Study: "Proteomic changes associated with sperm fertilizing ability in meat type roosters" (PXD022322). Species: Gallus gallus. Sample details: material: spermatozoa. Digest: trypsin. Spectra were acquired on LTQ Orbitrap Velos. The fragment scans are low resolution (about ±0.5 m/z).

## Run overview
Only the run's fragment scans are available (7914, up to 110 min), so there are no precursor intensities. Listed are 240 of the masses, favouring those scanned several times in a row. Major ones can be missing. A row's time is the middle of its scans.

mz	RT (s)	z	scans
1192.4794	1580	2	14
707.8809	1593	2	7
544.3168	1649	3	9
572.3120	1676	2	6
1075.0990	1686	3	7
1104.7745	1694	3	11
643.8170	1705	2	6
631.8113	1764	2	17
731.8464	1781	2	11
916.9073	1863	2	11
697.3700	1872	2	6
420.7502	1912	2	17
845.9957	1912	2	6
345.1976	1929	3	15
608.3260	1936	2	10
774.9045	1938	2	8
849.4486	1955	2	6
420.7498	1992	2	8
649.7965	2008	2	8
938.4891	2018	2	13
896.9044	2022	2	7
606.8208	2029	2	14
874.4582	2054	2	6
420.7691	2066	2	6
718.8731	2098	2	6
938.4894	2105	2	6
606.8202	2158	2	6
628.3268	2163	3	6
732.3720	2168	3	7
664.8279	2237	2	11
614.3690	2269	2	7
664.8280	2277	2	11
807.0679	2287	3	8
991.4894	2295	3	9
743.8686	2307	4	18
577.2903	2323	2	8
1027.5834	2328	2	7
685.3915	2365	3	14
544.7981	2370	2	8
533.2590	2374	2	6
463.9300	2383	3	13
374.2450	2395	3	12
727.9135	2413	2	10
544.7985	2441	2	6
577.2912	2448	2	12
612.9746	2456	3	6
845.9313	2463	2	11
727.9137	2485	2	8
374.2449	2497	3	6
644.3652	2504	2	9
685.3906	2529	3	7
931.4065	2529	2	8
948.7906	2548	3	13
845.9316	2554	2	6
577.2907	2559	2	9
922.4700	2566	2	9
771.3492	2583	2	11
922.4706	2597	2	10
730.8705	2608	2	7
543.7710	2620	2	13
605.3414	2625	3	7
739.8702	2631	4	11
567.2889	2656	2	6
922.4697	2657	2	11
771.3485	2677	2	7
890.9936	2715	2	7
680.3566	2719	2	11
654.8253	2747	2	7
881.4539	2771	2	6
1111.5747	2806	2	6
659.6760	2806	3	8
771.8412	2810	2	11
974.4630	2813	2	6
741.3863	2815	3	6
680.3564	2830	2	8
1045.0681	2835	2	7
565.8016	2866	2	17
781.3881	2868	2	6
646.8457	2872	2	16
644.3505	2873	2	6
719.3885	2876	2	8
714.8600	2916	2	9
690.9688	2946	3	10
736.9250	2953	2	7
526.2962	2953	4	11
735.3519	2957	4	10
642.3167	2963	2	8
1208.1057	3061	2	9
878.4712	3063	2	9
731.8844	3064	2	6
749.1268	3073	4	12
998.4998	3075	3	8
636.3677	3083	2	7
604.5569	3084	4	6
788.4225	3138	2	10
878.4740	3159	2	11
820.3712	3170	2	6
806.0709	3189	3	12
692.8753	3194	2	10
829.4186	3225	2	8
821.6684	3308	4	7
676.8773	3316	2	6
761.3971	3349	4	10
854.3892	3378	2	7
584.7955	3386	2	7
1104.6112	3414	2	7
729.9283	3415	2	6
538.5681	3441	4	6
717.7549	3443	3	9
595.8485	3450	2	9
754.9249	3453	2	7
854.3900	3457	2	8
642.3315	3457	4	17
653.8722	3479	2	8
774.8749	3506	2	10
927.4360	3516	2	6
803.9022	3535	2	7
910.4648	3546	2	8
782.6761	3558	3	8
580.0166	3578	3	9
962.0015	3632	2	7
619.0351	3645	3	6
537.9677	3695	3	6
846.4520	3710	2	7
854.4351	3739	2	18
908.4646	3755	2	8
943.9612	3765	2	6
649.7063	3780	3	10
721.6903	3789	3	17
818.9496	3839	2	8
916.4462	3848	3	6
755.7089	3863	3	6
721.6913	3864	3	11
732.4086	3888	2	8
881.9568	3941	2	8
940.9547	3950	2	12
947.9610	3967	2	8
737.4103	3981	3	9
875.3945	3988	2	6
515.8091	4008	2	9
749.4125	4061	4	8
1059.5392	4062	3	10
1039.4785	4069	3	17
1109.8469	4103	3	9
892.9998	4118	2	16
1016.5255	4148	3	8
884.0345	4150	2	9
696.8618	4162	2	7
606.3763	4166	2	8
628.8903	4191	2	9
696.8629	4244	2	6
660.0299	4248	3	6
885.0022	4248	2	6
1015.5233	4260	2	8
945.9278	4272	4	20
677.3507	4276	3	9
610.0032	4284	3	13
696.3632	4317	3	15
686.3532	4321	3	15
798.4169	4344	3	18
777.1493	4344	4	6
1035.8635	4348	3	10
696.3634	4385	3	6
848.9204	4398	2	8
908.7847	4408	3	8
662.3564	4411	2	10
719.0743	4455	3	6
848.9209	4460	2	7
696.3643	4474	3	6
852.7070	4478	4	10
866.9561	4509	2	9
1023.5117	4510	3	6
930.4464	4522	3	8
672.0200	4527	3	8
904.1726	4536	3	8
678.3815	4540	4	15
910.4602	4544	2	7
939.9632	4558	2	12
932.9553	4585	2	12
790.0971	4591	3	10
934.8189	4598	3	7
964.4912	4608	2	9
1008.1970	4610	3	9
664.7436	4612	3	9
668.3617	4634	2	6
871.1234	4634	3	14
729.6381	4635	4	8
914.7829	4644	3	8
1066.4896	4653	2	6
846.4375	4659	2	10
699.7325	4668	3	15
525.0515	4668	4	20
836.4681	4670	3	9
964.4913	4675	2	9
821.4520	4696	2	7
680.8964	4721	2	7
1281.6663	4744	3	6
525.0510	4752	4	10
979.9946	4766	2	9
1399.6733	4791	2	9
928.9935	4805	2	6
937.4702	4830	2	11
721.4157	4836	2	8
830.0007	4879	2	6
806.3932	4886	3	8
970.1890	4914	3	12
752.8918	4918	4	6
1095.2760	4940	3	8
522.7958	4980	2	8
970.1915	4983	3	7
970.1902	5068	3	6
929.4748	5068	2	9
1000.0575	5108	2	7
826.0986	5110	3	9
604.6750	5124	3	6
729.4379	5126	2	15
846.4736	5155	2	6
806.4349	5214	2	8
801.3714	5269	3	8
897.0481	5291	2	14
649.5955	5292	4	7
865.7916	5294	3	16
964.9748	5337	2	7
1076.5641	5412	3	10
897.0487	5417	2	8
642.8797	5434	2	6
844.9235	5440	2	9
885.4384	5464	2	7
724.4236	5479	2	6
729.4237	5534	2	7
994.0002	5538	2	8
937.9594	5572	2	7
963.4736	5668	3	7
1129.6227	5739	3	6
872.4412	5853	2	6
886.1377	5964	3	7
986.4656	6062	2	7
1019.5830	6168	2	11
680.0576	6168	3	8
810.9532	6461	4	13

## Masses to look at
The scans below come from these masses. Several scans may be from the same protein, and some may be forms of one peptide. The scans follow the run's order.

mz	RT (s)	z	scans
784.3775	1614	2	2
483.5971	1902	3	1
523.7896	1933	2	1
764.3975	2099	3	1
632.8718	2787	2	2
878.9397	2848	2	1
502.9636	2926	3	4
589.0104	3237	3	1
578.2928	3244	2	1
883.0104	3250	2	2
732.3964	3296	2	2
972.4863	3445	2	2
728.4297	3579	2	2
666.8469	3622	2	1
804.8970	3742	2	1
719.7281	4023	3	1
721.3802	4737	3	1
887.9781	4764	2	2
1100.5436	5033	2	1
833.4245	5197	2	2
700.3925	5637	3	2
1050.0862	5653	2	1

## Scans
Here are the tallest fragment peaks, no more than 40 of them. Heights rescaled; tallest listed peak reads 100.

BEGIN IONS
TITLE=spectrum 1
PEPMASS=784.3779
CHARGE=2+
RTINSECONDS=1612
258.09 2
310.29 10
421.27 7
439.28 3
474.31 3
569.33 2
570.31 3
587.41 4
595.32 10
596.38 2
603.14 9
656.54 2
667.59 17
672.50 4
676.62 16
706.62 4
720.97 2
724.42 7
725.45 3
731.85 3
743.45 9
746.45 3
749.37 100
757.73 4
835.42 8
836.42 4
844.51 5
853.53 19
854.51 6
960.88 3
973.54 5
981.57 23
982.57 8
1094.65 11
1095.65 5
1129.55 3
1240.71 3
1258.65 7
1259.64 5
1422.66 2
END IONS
Best match: SEEQLKEEGVEYK
Estimated probability: 99%
Other candidates: -
Fragment assignments:
981.57  y8
853.53  y7
667.59  y11-H2O 2+
676.62  y11 2+
1094.65  y9
595.32  y5
310.29  y2
603.14  y10-H2O 2+
982.57  y8 iso1
835.42  y7-H2O
1258.65  b11
421.27  y3-H2O
724.42  y6
854.51  y7 iso1
1259.64  b11 iso1
1095.65  y9 iso1
844.51  b7
973.54  b8
587.41  b5
1129.55  b10
725.45  y6 iso1
474.31  b4
1240.71  b11-H2O
439.28  y3
570.31  b5-NH3
596.38  y5 iso1
569.33  b5-H2O

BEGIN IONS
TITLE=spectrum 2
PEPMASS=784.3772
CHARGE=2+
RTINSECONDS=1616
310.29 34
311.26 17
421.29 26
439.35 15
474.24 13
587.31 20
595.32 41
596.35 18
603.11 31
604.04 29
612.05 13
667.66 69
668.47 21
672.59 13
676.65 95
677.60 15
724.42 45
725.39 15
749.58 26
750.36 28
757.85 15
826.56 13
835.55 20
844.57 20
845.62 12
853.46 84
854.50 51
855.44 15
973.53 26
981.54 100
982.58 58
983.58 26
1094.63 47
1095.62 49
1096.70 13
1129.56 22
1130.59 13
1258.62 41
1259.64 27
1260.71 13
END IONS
Same precursor as scan 1 and at about the same time. Shared peaks include scan 1's y2, y3, y5, y6, y7, y8, y9 and y11 2+.
Best match: SEEQLKEEGVEYK
Estimated probability: 99%
Other candidates: -
Fragment assignments:
981.54  y8
676.65  y11 2+
853.46  y7
982.58  y8 iso1
854.50  y7 iso1
1094.63  y9
724.42  y6
1258.62  b11
595.32  y5
310.29  y2
1259.64  b11 iso1
421.29  y3-H2O
973.53  b8
1129.56  b10
844.57  b7
587.31  b5
596.35  y5 iso1
725.39  y6 iso1
439.35  y3
474.24  b4
612.05  y10 2+
1130.59  b10 iso1
845.62  b7 iso1

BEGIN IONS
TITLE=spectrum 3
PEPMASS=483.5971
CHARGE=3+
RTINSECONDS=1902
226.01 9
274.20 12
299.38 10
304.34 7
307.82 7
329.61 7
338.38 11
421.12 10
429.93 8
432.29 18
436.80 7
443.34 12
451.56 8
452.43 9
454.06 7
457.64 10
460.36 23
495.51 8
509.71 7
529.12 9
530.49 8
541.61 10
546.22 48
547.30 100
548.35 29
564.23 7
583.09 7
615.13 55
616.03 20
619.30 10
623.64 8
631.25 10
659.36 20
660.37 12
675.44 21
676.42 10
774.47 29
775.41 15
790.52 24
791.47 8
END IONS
Best match: RFQNIDKSWVR
Estimated probability: 99%
Other candidates: -
Fragment assignments:
547.30  y4
546.22  b4
774.47  b6
548.35  y4 iso1
790.52  y6
460.36  y3
675.44  y5
659.36  b5
432.29  b3
775.41  b6 iso1
274.20  y2
338.38  y5 2+
676.42  y5 iso1
452.43  y7 2+
226.01  y5 3+
791.47  y6 iso1
495.51  b8 2+
304.34  b2

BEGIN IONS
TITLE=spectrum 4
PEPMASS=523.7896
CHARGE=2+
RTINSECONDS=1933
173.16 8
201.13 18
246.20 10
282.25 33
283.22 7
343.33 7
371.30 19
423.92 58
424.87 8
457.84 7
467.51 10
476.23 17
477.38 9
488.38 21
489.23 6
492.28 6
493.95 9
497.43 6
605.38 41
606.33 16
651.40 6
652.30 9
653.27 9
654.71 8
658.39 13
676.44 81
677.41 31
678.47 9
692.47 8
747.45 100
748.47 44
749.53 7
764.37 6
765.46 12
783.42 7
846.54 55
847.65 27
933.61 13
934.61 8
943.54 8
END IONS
Best match: LSVAAETEVK
Estimated probability: 99%
Other candidates: -
Fragment assignments:
747.45  y7
676.44  y6
423.92  y8 2+
846.54  y8
748.47  y7 iso1
605.38  y5
282.25  b3-H2O
677.41  y6 iso1
847.65  y8 iso1
371.30  b4
201.13  b2
476.23  y4
606.33  y5 iso1
658.39  y6-H2O
933.61  y9
246.20  y2
467.51  y9 2+
173.16  a2
934.61  y9 iso1
783.42  b8-H2O
343.33  a4

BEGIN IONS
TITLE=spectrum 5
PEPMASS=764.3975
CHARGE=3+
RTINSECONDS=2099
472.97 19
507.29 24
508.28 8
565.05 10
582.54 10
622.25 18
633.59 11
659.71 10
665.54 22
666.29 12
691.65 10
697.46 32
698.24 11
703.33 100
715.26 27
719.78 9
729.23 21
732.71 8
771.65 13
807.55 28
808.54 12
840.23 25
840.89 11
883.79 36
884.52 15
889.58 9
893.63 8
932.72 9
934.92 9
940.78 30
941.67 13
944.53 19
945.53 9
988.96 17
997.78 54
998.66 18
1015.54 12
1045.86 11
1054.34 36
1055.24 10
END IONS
Best match: ALLNNSHLYHLAHGKDFANR
Estimated probability: 99%
Other candidates: -
Fragment assignments:
703.33  y18 3+
997.78  y17 2+
1054.34  y18 2+
883.79  y15 2+
940.78  y16 2+
807.55  y7
840.23  y14 2+
507.29  y4
665.54  b12-H2O 2+ or y17 3+
944.53  y8
472.97  y8 2+
622.25  y5
771.65  y13 2+ or b14 2+
1015.54  y9
808.54  y7 iso1
633.59  y11 2+
565.05  y10 2+
582.54  b10 2+
945.53  y8 iso1

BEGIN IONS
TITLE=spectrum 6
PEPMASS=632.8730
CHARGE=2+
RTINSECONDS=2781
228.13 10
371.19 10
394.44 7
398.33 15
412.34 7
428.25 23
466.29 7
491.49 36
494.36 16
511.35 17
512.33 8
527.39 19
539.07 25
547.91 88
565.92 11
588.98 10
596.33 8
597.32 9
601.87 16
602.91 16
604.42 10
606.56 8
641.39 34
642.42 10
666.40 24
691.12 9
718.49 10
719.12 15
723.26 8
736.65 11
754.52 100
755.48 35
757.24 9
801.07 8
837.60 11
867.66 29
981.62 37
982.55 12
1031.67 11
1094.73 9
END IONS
Best match: AVINILNVGHSK
Estimated probability: 99%
Other candidates: -
Fragment assignments:
754.52  y7
547.91  y10 2+
981.62  y9
491.49  y9 2+
755.48  y7 iso1
641.39  y6
867.66  y8
539.07  y10-H2O 2+
428.25  y4
527.39  y5
511.35  b5
494.36  b5-NH3
398.33  b4
982.55  y9 iso1
1031.67  b10
837.60  b8
642.42  y6 iso1
371.19  y3
1094.73  y10
606.56  b6-H2O

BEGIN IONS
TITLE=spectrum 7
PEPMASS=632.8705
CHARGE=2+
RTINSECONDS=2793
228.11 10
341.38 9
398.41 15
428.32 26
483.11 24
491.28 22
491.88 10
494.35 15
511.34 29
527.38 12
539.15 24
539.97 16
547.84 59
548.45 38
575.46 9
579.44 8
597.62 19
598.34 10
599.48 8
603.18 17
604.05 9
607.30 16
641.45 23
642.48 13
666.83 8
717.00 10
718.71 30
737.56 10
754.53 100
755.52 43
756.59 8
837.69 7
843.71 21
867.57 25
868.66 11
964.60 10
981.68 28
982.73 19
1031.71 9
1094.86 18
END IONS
Same precursor as scan 6 and at about the same time. Recurring here: that scan's y5, y6, y7, y8, y9, y9 2+, y10 and y10 2+.
Best match: AVINILNVGHSK
Estimated probability: 99%
Other candidates: -
Fragment assignments:
754.53  y7
547.84  y10 2+
755.52  y7 iso1
511.34  b5
981.68  y9
428.32  y4
867.57  y8
641.45  y6
491.28  y9 2+
597.62  y11 2+
982.73  y9 iso1
1094.86  y10
398.41  b4
494.35  b5-NH3
642.48  y6 iso1
527.38  y5
868.66  y8 iso1
737.56  y7-NH3
964.60  y9-NH3
1031.71  b10
837.69  b8

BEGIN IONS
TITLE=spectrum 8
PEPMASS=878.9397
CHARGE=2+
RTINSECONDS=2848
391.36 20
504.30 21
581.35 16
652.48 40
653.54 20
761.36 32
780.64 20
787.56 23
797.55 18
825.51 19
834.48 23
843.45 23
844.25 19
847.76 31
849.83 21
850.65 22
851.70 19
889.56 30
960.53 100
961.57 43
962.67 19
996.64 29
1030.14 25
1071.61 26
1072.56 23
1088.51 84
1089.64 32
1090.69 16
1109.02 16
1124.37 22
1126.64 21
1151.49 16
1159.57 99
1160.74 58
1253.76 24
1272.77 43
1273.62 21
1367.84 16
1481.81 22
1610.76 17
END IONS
Best match: VANAELAQAQEQLDEK
Estimated probability: 99%
Other candidates: -
Fragment assignments:
960.53  y8
1159.57  y10
1088.51  y9
1160.74  y10 iso1
961.57  y8 iso1
1272.77  y11
652.48  b7-NH3
1089.64  y9 iso1
761.36  y6
889.56  y7
996.64  b10
1071.61  y9-NH3
1253.76  b12
850.65  b9-H2O
1481.81  b14
504.30  y4
1273.62  y11 iso1
653.54  b7-NH3 iso1
391.36  y3
797.55  b8
1610.76  b15
581.35  b6-NH3

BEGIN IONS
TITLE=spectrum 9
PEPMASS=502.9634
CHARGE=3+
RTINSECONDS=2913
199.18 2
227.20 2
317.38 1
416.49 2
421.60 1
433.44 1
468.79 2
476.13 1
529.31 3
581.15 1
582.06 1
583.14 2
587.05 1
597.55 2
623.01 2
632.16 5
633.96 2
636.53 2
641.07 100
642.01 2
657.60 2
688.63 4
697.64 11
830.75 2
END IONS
Best match: ILSSQHALQLLQR
Estimated probability: 99%
Other candidates: -
Fragment assignments:
641.07  y11 2+
697.64  y12 2+
688.63  y12-H2O 2+
227.20  b2
199.18  a2
597.55  y10 2+

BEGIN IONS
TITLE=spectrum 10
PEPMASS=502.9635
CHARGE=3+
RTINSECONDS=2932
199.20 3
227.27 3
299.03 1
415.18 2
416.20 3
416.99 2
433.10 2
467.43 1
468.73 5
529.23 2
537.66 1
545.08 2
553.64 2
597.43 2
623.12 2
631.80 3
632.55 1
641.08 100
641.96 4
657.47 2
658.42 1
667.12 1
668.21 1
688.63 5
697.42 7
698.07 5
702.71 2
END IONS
Same precursor as scan 9 and at about the same time. Recurring here: scan 9's b2, y10 2+, y11 2+ and y12 2+.
Best match: ILSSQHALQLLQR
Estimated probability: 99%
Other candidates: -
Fragment assignments:
641.08  y11 2+
697.42  y12 2+
631.80  y11-H2O 2+
227.27  b2
199.20  a2
416.20  y3
597.43  y10 2+

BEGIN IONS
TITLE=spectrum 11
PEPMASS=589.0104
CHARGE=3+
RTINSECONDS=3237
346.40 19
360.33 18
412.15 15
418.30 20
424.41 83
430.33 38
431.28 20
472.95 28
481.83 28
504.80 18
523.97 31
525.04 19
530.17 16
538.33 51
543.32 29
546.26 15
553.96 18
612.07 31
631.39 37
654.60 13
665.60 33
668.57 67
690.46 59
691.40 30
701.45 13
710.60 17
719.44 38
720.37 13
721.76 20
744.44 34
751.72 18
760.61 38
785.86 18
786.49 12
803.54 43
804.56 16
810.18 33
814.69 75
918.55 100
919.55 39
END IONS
Best match: HGKLPWKDLFLPSVK
Estimated probability: 99%
Other candidates: -
Fragment assignments:
918.55  y8
424.41  b7 2+
814.69  y14 2+
668.57  b11 2+
690.46  y6
538.33  b9 2+
803.54  y7
919.55  y8 iso1
760.61  b13 2+
430.33  y4
719.44  b6
665.60  y11 2+
810.18  b14 2+
523.97  y9 2+
612.07  b10 2+
691.40  y6 iso1
543.32  y5
481.83  b8 2+ or y12 3+
418.30  b4-H2O
785.86  y13 2+
360.33  b6 2+
804.56  y7 iso1
701.45  b6-H2O
720.37  b6 iso1

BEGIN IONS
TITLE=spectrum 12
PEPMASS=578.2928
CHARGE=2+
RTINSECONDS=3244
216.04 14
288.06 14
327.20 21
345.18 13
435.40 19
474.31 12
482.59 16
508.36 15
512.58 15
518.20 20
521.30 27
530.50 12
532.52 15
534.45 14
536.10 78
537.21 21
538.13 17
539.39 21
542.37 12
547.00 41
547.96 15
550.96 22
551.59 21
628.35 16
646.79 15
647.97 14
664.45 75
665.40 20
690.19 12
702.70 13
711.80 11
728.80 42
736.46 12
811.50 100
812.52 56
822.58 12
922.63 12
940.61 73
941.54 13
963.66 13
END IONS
Best match: NTEFQTFIR
Estimated probability: 99%
Other candidates: -
Fragment assignments:
811.50  y6
536.10  y4
664.45  y5
940.61  y7
812.52  y6 iso1
521.30  y8 2+
537.21  y4 iso1
327.20  b3-H2O
665.40  y5 iso1
435.40  y3
216.04  b2
288.06  y2
345.18  b3
963.66  b8-H2O
941.54  y7 iso1
922.63  y7-H2O
474.31  b4-H2O

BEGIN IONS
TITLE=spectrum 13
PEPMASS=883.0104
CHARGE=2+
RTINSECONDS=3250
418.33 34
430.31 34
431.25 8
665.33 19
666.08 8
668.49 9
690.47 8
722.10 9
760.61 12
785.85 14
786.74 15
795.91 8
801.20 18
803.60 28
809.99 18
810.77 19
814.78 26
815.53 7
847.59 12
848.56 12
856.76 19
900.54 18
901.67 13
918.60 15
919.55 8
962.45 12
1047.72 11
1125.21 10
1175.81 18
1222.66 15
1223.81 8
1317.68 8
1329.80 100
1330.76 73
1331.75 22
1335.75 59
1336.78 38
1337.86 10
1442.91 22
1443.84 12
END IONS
The same neutral mass as scan 11, in a different charge state and at about the same time. The peaks in common include that scan's b11 2+, b13 2+, b14 2+, y4, y6, y7, y8 and y14 2+.
Best match: HGKLPWKDLFLPSVK
Estimated probability: 99%
Other candidates: -
Fragment assignments:
1329.80  y11
1330.76  y11 iso1
1335.75  b11
1336.78  b11 iso1
430.31  y4
418.33  b4-H2O
803.60  y7
814.78  y14 2+
1442.91  y12
809.99  b14 2+
900.54  y8-H2O
1222.66  b10
918.60  y8
901.67  y8-H2O iso1
760.61  b13 2+
1443.84  y12 iso1
847.59  b7
962.45  b8
722.10  y12 2+
668.49  b11 2+
919.55  y8 iso1
431.25  y4 iso1
690.47  y6
1223.81  b10 iso1

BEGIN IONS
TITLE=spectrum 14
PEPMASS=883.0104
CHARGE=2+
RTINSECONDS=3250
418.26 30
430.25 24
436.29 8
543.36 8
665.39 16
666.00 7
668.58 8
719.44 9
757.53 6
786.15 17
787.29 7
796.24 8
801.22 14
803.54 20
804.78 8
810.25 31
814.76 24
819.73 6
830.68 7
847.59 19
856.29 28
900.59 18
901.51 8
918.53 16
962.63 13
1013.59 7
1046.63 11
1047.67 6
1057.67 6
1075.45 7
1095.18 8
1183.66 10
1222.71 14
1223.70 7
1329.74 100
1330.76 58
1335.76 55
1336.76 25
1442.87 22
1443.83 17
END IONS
Same precursor as scan 13 and at about the same time. The peaks in common include scan 13's b11 2+, b14 2+, y4, y7, y8, y11, y12 and y14 2+.
Best match: HGKLPWKDLFLPSVK
Estimated probability: 99%
Other candidates: -
Fragment assignments:
1329.74  y11
1330.76  y11 iso1
1335.76  b11
810.25  b14 2+
418.26  b4-H2O
1336.76  b11 iso1
430.25  y4
814.76  y14 2+
1442.87  y12
803.54  y7
847.59  b7
900.59  y8-H2O
1443.83  y12 iso1
786.15  y13 2+
918.53  y8
665.39  y11 2+
1222.71  b10
962.63  b8
1046.63  y9
719.44  b6
668.58  b11 2+
436.29  b4
543.36  y5
1075.45  b9
1223.70  b10 iso1
830.68  b7-NH3
1057.67  b9-H2O

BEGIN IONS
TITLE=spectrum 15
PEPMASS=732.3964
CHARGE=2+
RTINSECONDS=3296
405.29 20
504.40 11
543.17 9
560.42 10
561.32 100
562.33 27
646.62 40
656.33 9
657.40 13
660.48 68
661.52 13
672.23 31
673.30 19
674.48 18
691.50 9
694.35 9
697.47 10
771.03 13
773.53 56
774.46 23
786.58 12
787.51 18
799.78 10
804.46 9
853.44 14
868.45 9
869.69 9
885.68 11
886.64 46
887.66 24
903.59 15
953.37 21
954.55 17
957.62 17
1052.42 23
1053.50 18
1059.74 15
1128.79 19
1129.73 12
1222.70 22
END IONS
Best match: TAYGNALLVGVGGSGK
Estimated probability: 99%
Other candidates: -
Fragment assignments:
561.32  y7 or b6-NH3
660.48  y8
773.53  y9
886.64  y10
646.62  y14 2+
887.66  y10 iso1
774.46  y9 iso1
405.29  y5
1128.79  y13
787.51  b8-NH3
957.62  y11
903.59  b9
1059.74  b11
661.52  y8 iso1
786.58  b8-H2O
1129.73  y13 iso1
504.40  y6
560.42  b6-H2O
691.50  b7
804.46  b8

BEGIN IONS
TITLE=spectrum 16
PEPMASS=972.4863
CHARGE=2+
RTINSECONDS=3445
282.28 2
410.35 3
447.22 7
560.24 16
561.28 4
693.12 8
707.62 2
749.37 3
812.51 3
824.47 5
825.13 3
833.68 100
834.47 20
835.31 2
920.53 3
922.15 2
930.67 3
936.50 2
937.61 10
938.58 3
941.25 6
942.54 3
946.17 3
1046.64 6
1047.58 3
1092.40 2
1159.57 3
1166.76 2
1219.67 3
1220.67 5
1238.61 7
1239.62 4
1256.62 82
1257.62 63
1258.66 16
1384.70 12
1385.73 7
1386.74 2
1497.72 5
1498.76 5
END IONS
Best match: YDPALKPLSFSYDAGTAK
Estimated probability: 99%
Other candidates: -
Fragment assignments:
833.68  y16 2+
1256.62  y12
1257.62  y12 iso1
560.24  b5
1384.70  y13
693.12  y13 2+
1238.61  y12-H2O
1385.73  y13 iso1
824.47  y16-H2O 2+
561.28  b5 iso1
1219.67  b11
812.51  y8
1159.57  y11
942.54  y9-NH3

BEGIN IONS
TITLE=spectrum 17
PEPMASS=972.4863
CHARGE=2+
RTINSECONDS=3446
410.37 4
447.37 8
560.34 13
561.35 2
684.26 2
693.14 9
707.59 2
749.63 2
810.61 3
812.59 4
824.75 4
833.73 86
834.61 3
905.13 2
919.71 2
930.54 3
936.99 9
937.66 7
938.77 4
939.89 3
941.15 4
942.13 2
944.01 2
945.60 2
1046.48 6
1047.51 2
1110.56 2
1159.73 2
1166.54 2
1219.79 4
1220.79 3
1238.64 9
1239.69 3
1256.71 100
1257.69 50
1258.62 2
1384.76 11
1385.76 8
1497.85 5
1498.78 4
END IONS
Same precursor as scan 16 and at about the same time. Recurring here: that scan's b5, b11, y8, y11, y12, y13, y13 2+ and y16 2+.
Best match: YDPALKPLSFSYDAGTAK
Estimated probability: 99%
Other candidates: -
Fragment assignments:
1256.71  y12
833.73  y16 2+
1257.69  y12 iso1
560.34  b5
1384.76  y13
693.14  y13 2+
1238.64  y12-H2O
447.37  y5 or b4
1385.76  y13 iso1
1046.48  y10
812.59  y8
1219.79  b11
1220.79  b11 iso1
1159.73  y11
1047.51  y10 iso1
561.35  b5 iso1

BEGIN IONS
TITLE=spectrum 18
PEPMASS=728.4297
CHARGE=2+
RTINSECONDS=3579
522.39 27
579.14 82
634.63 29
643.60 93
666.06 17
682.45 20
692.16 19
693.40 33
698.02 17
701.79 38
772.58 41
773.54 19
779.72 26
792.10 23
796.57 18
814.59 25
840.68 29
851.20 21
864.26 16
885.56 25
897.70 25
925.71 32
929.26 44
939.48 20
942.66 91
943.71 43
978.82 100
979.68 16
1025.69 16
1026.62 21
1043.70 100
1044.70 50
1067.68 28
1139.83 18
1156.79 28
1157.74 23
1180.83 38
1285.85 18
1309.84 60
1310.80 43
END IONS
Best match: GIEITGIRLNLEK
Estimated probability: 99%
Other candidates: -
Fragment assignments:
1043.70  y9
643.60  y11 2+
942.66  y8
579.14  y10 2+
1309.84  b12
1044.70  y9 iso1
1310.80  b12 iso1
943.71  y8 iso1
772.58  y6
1180.83  b11
840.68  b8
634.63  y11-H2O 2+
1067.68  b10
1156.79  y10
522.39  y9 2+
885.56  y7
1157.74  y10 iso1
1026.62  y9-NH3
773.54  y6 iso1
1285.85  y11
1139.83  y10-NH3
1025.69  y9-H2O

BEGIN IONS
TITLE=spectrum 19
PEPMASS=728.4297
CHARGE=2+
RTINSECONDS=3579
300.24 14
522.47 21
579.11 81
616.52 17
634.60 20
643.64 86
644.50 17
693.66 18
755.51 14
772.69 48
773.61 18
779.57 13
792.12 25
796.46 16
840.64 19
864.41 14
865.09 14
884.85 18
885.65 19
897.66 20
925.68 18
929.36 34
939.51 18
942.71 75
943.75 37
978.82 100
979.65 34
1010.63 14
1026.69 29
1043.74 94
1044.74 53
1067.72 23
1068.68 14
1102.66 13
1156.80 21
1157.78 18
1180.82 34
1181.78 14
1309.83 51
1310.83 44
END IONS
Same precursor as scan 18 and at about the same time. Shared peaks include scan 18's y6, y7, y8, y9, y9 2+, y10, y10 2+ and y11 2+.
Best match: GIEITGIRLNLEK
Estimated probability: 99%
Other candidates: -
Fragment assignments:
1043.74  y9
643.64  y11 2+
579.11  y10 2+
942.71  y8
1044.74  y9 iso1
1309.83  b12
772.69  y6
1310.83  b12 iso1
943.75  y8 iso1
1180.82  b11
1026.69  y9-NH3
1067.72  b10
522.47  y9 2+
1156.80  y10
634.60  y11-H2O 2+
840.64  b8
885.65  y7
925.68  y8-NH3 or a9
1157.78  y10 iso1
773.61  y6 iso1
616.52  y5
1181.78  b11 iso1
1068.68  b10 iso1
300.24  b3
755.51  y6-NH3

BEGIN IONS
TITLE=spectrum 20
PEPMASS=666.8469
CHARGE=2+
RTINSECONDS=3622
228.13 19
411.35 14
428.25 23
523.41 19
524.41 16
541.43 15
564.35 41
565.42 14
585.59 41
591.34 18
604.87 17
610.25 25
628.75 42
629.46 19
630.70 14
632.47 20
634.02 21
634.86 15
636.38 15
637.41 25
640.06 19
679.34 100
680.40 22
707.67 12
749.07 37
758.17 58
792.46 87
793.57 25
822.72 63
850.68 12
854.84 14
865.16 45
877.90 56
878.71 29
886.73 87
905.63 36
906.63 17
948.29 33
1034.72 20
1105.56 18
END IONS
Best match: INAELLDFQNR
Estimated probability: 99%
Other candidates: -
Fragment assignments:
679.34  y5
792.46  y6
564.35  y4
905.63  y7
793.57  y6 iso1
637.41  b6-NH3
428.25  b4
680.40  y5 iso1
1034.72  y8
228.13  b2
523.41  b5-H2O
1105.56  y9
906.63  y7 iso1
541.43  b5
636.38  b6-H2O
411.35  b4-NH3
565.42  y4 iso1

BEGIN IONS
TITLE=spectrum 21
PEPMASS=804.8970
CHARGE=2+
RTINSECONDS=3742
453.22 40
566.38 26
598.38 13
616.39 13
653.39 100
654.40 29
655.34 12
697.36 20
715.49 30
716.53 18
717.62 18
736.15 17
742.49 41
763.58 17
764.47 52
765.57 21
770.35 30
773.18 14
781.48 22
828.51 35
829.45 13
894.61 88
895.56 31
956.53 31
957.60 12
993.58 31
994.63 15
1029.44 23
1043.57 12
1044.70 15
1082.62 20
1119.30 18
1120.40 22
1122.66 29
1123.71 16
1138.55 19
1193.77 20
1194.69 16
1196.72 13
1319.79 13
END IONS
Best match: SAQEAEVLQSLYDR
Estimated probability: 99%
Other candidates: -
Fragment assignments:
653.39  y5
894.61  y7
764.47  y6-NH3
453.22  y3
828.51  b8
895.56  y7 iso1
956.53  b9
993.58  y8
715.49  b7
654.40  y5 iso1
1122.66  y9
566.38  y4
781.48  y6
765.57  y6-NH3 iso1
697.36  b7-H2O
1193.77  y10
716.53  b7 iso1
1194.69  y10 iso1
1123.71  y9 iso1
994.63  y8 iso1
616.39  b6
1319.79  b12
598.38  b6-H2O
829.45  b8 iso1
957.60  b9 iso1
1043.57  b10

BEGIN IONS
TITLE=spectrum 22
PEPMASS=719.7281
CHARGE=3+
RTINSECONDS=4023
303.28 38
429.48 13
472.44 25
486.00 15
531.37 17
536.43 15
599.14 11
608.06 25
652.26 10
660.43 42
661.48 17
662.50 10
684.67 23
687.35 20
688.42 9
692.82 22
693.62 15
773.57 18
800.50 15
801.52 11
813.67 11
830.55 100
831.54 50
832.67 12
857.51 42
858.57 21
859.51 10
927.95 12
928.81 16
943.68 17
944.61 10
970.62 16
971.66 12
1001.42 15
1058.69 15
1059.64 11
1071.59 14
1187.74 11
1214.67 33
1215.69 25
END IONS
Best match: RPFTANLGLEDIGIELDKR
Estimated probability: 99%
Other candidates: -
Fragment assignments:
830.55  y7
831.54  y7 iso1
660.43  y5
857.51  b8
303.28  y2
1214.67  b11
1215.69  b11 iso1
608.06  b11 2+
472.44  y8 2+
692.82  b13 2+
858.57  b8 iso1
687.35  b6
773.57  y6
661.48  y5 iso1
531.37  y4
943.68  y8
970.62  b9
800.50  b7
1001.42  y18 2+
486.00  b9 2+
1058.69  y9
429.48  b8 2+
971.66  b9 iso1
927.95  b17 2+
1187.74  y10
1059.64  y9 iso1
944.61  y8 iso1
688.42  b6 iso1

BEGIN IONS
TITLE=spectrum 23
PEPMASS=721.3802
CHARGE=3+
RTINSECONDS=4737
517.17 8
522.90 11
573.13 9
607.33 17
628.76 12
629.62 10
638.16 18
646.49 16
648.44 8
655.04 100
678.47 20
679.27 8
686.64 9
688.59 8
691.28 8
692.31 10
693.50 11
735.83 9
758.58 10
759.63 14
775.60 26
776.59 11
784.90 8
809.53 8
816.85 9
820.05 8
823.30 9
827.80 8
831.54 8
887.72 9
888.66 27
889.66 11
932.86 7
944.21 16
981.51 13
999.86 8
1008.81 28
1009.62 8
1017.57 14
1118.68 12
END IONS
Best match: IHDQLIPNITELEEQIEK
Estimated probability: 99%
Other candidates: -
Fragment assignments:
1008.81  b17 2+
888.66  y7
775.60  y6
638.16  b11 2+
607.33  b5
944.21  b16 2+
646.49  y5
1017.57  y8
1118.68  y9
889.66  y7 iso1
776.59  y6 iso1
522.90  b9 2+
887.72  b15 2+
517.17  y4

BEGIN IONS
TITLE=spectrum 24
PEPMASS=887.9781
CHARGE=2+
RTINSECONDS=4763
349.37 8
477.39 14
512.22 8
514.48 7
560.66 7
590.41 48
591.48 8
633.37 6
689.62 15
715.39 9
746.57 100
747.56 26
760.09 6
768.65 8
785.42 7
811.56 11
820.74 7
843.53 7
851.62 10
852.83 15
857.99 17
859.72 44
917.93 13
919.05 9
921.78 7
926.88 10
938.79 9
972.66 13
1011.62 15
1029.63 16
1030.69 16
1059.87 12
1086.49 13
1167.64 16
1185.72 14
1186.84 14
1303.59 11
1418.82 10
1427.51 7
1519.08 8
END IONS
Best match: GSLVDDESLIGVLQTTK
Estimated probability: 99%
Other candidates: -
Fragment assignments:
746.57  y7
590.41  y5
859.72  y8
747.56  y7 iso1
1167.64  b12-H2O
1029.63  b10
689.62  y6
1011.62  b10-H2O
1185.72  b12
477.39  y4
1086.49  b11
972.66  y9
1059.87  y10
1303.59  y12
1418.82  y13
349.37  y3
591.48  y5 iso1
785.42  b8-H2O

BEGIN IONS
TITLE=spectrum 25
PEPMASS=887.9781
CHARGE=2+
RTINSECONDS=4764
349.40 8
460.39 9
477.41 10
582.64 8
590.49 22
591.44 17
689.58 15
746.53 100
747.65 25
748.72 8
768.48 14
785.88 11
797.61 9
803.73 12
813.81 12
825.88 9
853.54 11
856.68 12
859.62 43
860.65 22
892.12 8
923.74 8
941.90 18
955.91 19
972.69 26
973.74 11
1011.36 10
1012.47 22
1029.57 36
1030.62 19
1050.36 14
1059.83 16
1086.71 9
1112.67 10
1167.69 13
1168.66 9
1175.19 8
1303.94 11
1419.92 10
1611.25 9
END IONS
The same precursor as scan 24 and at about the same time. Recurring here: scan 24's y4, y5, y6, y7, y8, y9, y10 and y12.
Best match: GSLVDDESLIGVLQTTK
Estimated probability: 99%
Other candidates: -
Fragment assignments:
746.53  y7
859.62  y8
1029.57  b10
972.69  y9
747.65  y7 iso1
590.49  y5
860.65  y8 iso1
1030.62  b10 iso1
1059.83  y10
689.58  y6
1167.69  b12-H2O
1303.94  y12
973.74  y9 iso1
477.41  y4
460.39  y4-NH3
1086.71  b11
1168.66  b12-H2O iso1
349.40  y3

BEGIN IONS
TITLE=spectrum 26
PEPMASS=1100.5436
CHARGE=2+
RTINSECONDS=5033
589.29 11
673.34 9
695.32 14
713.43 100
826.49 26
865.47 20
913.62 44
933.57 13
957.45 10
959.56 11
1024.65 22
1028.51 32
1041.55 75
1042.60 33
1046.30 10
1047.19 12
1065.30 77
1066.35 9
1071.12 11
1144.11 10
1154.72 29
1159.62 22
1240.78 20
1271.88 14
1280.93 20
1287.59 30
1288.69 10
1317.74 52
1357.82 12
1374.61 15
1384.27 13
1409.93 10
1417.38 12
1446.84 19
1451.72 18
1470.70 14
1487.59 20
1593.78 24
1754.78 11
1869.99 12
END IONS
Best match: TVDQYFEYIQSLPAVDSPK
Estimated probability: 99%
Other candidates: -
Fragment assignments:
713.43  y7
1041.55  y10
1317.74  y12
913.62  y9
1042.60  y10 iso1
1028.51  b8-H2O
1287.59  b10
1154.72  y11
826.49  y8
1593.78  y14
1024.65  y10-NH3
1159.62  b9
865.47  b7-H2O
1487.59  b12
1446.84  y13
1374.61  b11
1470.70  b12-NH3
695.32  y7-H2O
1869.99  b16
1754.78  b15
589.29  b5-H2O
1288.69  b10 iso1

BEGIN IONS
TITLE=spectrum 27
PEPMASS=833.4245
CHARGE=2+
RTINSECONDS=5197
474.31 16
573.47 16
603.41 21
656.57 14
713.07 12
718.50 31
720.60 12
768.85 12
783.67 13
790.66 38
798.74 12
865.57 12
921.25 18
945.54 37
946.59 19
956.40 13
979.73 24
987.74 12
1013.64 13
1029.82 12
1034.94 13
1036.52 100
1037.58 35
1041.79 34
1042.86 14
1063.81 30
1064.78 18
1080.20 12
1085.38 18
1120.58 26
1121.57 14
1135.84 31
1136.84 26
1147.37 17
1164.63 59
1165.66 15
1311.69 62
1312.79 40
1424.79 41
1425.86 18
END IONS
Best match: LQIFQGNFDELWR
Estimated probability: 99%
Other candidates: -
Fragment assignments:
1036.52  y8
1311.69  y10
1164.63  y9
1424.79  y11
1312.79  y10 iso1
1037.58  y8 iso1
718.50  y5
603.41  y4
1425.86  y11 iso1
474.31  y3
1165.66  y9 iso1
656.57  y10 2+
865.57  y6
713.07  y11 2+

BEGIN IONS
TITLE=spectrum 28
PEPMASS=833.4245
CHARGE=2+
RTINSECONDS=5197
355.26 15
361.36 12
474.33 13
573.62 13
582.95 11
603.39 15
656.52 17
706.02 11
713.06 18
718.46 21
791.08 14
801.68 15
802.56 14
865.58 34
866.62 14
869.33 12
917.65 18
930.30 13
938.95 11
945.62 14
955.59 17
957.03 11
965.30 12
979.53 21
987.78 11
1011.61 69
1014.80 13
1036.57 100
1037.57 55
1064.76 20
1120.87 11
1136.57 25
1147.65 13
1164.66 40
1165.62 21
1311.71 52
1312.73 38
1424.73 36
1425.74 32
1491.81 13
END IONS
Same precursor as scan 27 and at about the same time. Shared peaks include scan 27's y5, y6, y8, y9, y10, y10 2+, y11 and y11 2+.
Best match: LQIFQGNFDELWR
Estimated probability: 99%
Other candidates: -
Fragment assignments:
1036.57  y8
1037.57  y8 iso1
1311.71  y10
1164.66  y9
1312.73  y10 iso1
1424.73  y11
865.58  y6
1425.74  y11 iso1
1165.62  y9 iso1
718.46  y5
979.53  y7
713.06  y11 2+
656.52  y10 2+
603.39  y4
355.26  b3
866.62  y6 iso1
1491.81  b12
1147.65  y9-NH3
474.33  y3
361.36  y2
582.95  y9 2+

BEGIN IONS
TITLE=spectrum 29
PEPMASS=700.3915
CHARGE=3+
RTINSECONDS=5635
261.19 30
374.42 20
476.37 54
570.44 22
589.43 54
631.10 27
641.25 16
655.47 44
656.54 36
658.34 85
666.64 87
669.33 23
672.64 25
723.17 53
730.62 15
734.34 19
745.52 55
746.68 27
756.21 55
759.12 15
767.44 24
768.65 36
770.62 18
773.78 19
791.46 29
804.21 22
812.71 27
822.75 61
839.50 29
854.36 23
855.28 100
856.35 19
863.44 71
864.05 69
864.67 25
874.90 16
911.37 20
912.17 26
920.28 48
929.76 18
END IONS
Best match: IFIPAILATNNWGVLSQNK
Estimated probability: 90%
Other candidates: -
Fragment assignments:
666.64  y12 2+
863.44  y16 2+
745.52  y7
756.21  b14 2+
589.43  y5
476.37  y4
723.17  y13 2+
920.28  y17 2+ or b17 2+
655.47  b6
768.65  b7
261.19  y2 or b2
839.50  b8
631.10  y11 2+
746.68  y7 iso1
812.71  b15 2+
374.42  b3
770.62  y14-H2O 2+

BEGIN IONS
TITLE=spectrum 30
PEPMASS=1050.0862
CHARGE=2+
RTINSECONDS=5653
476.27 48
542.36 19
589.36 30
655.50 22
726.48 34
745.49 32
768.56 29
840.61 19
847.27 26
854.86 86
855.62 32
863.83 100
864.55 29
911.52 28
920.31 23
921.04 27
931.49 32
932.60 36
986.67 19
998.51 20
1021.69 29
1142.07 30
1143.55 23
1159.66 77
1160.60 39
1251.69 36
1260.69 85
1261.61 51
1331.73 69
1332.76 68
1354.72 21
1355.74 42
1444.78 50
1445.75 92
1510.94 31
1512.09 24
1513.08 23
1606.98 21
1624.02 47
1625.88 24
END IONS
The same neutral mass as scan 29, at another charge and at about the same time. The peaks in common include scan 29's b6, b7, y4, y5, y7 and y16 2+.
Best match: IFIPAILATNNWGVLSQNK
Estimated probability: 99%
Other candidates: -
Fragment assignments:
863.83  y16 2+
1260.69  y11
1159.66  y10
1331.73  y12
1332.76  y12 iso1
1261.61  y11 iso1
1444.78  y13
476.27  y4
1624.02  b15
1160.60  y10 iso1
931.49  y8
745.49  y7
1510.94  b14
589.36  y5
768.56  b7
1512.09  b14 iso1
920.31  y17 2+
655.50  b6
1606.98  b15-NH3
1354.72  b12
542.36  b5

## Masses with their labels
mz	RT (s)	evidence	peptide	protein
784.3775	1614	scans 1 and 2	SEEQLKEEGVEYK	DLD
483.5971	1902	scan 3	RFQNIDKSWVR	DNAH8
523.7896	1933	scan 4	LSVAAETEVK	DNAH8
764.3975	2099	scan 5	ALLNNSHLYHLAHGKDFANR	DLD
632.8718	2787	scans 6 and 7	AVINILNVGHSK	DNAH8
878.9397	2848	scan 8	VANAELAQAQEQLDEK	DNAH8
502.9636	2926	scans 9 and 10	ILSSQHALQLLQR	DNAH8
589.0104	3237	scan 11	HGKLPWKDLFLPSVK	GGT2
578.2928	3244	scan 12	NTEFQTFIR	DNAH8
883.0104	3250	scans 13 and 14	HGKLPWKDLFLPSVK	GGT2
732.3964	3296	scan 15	TAYGNALLVGVGGSGK	DNAH8
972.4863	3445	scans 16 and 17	YDPALKPLSFSYDAGTAK	CA2
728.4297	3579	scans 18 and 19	GIEITGIRLNLEK	DLD
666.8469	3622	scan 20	INAELLDFQNR	DNAH8
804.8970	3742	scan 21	SAQEAEVLQSLYDR	DNAH8
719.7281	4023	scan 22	RPFTANLGLEDIGIELDKR	DLD
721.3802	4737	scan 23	IHDQLIPNITELEEQIEK	GGT2
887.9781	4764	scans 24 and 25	GSLVDDESLIGVLQTTK	DNAH8
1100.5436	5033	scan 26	TVDQYFEYIQSLPAVDSPK	DNAH8
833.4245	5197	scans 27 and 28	LQIFQGNFDELWR	DNAH8
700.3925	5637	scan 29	IFIPAILATNNWGVLSQNK	DNAH8
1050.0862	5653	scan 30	IFIPAILATNNWGVLSQNK	DNAH8

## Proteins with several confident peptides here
- Scans 1, 2, 5, 18, 19 and 22: 4 peptides of Dihydrolipoyl dehydrogenase (DLD, A0A8V0Y1C8). These scans cover residues 89-121, 315-333 and 404-416 of its 508 residues.
- Scans 3, 4, 6, 7, 8, 9, 10, 12, 15, 20, 21, 24, 25, 26, 27, 28, 29 and 30: 13 peptides of Dynein axonemal heavy chain 8 (DNAH8, A0A8V0ZII5). These scans cover residues 273-291, 412-423, 663-675, 1437-1449, 1511-1521, 1723-1733, 2486-2499, 3013-3028, 3504-3519, 3839-3855, 3865-3874, 3978-3986 and 4359-4377 of its 4690 residues.
- Scans 11, 13, 14 and 23: 2 peptides of Glutathione hydrolase (GGT2, A0A8V1A0P1). These scans cover residues 253-267 and 609-626 of its 674 residues.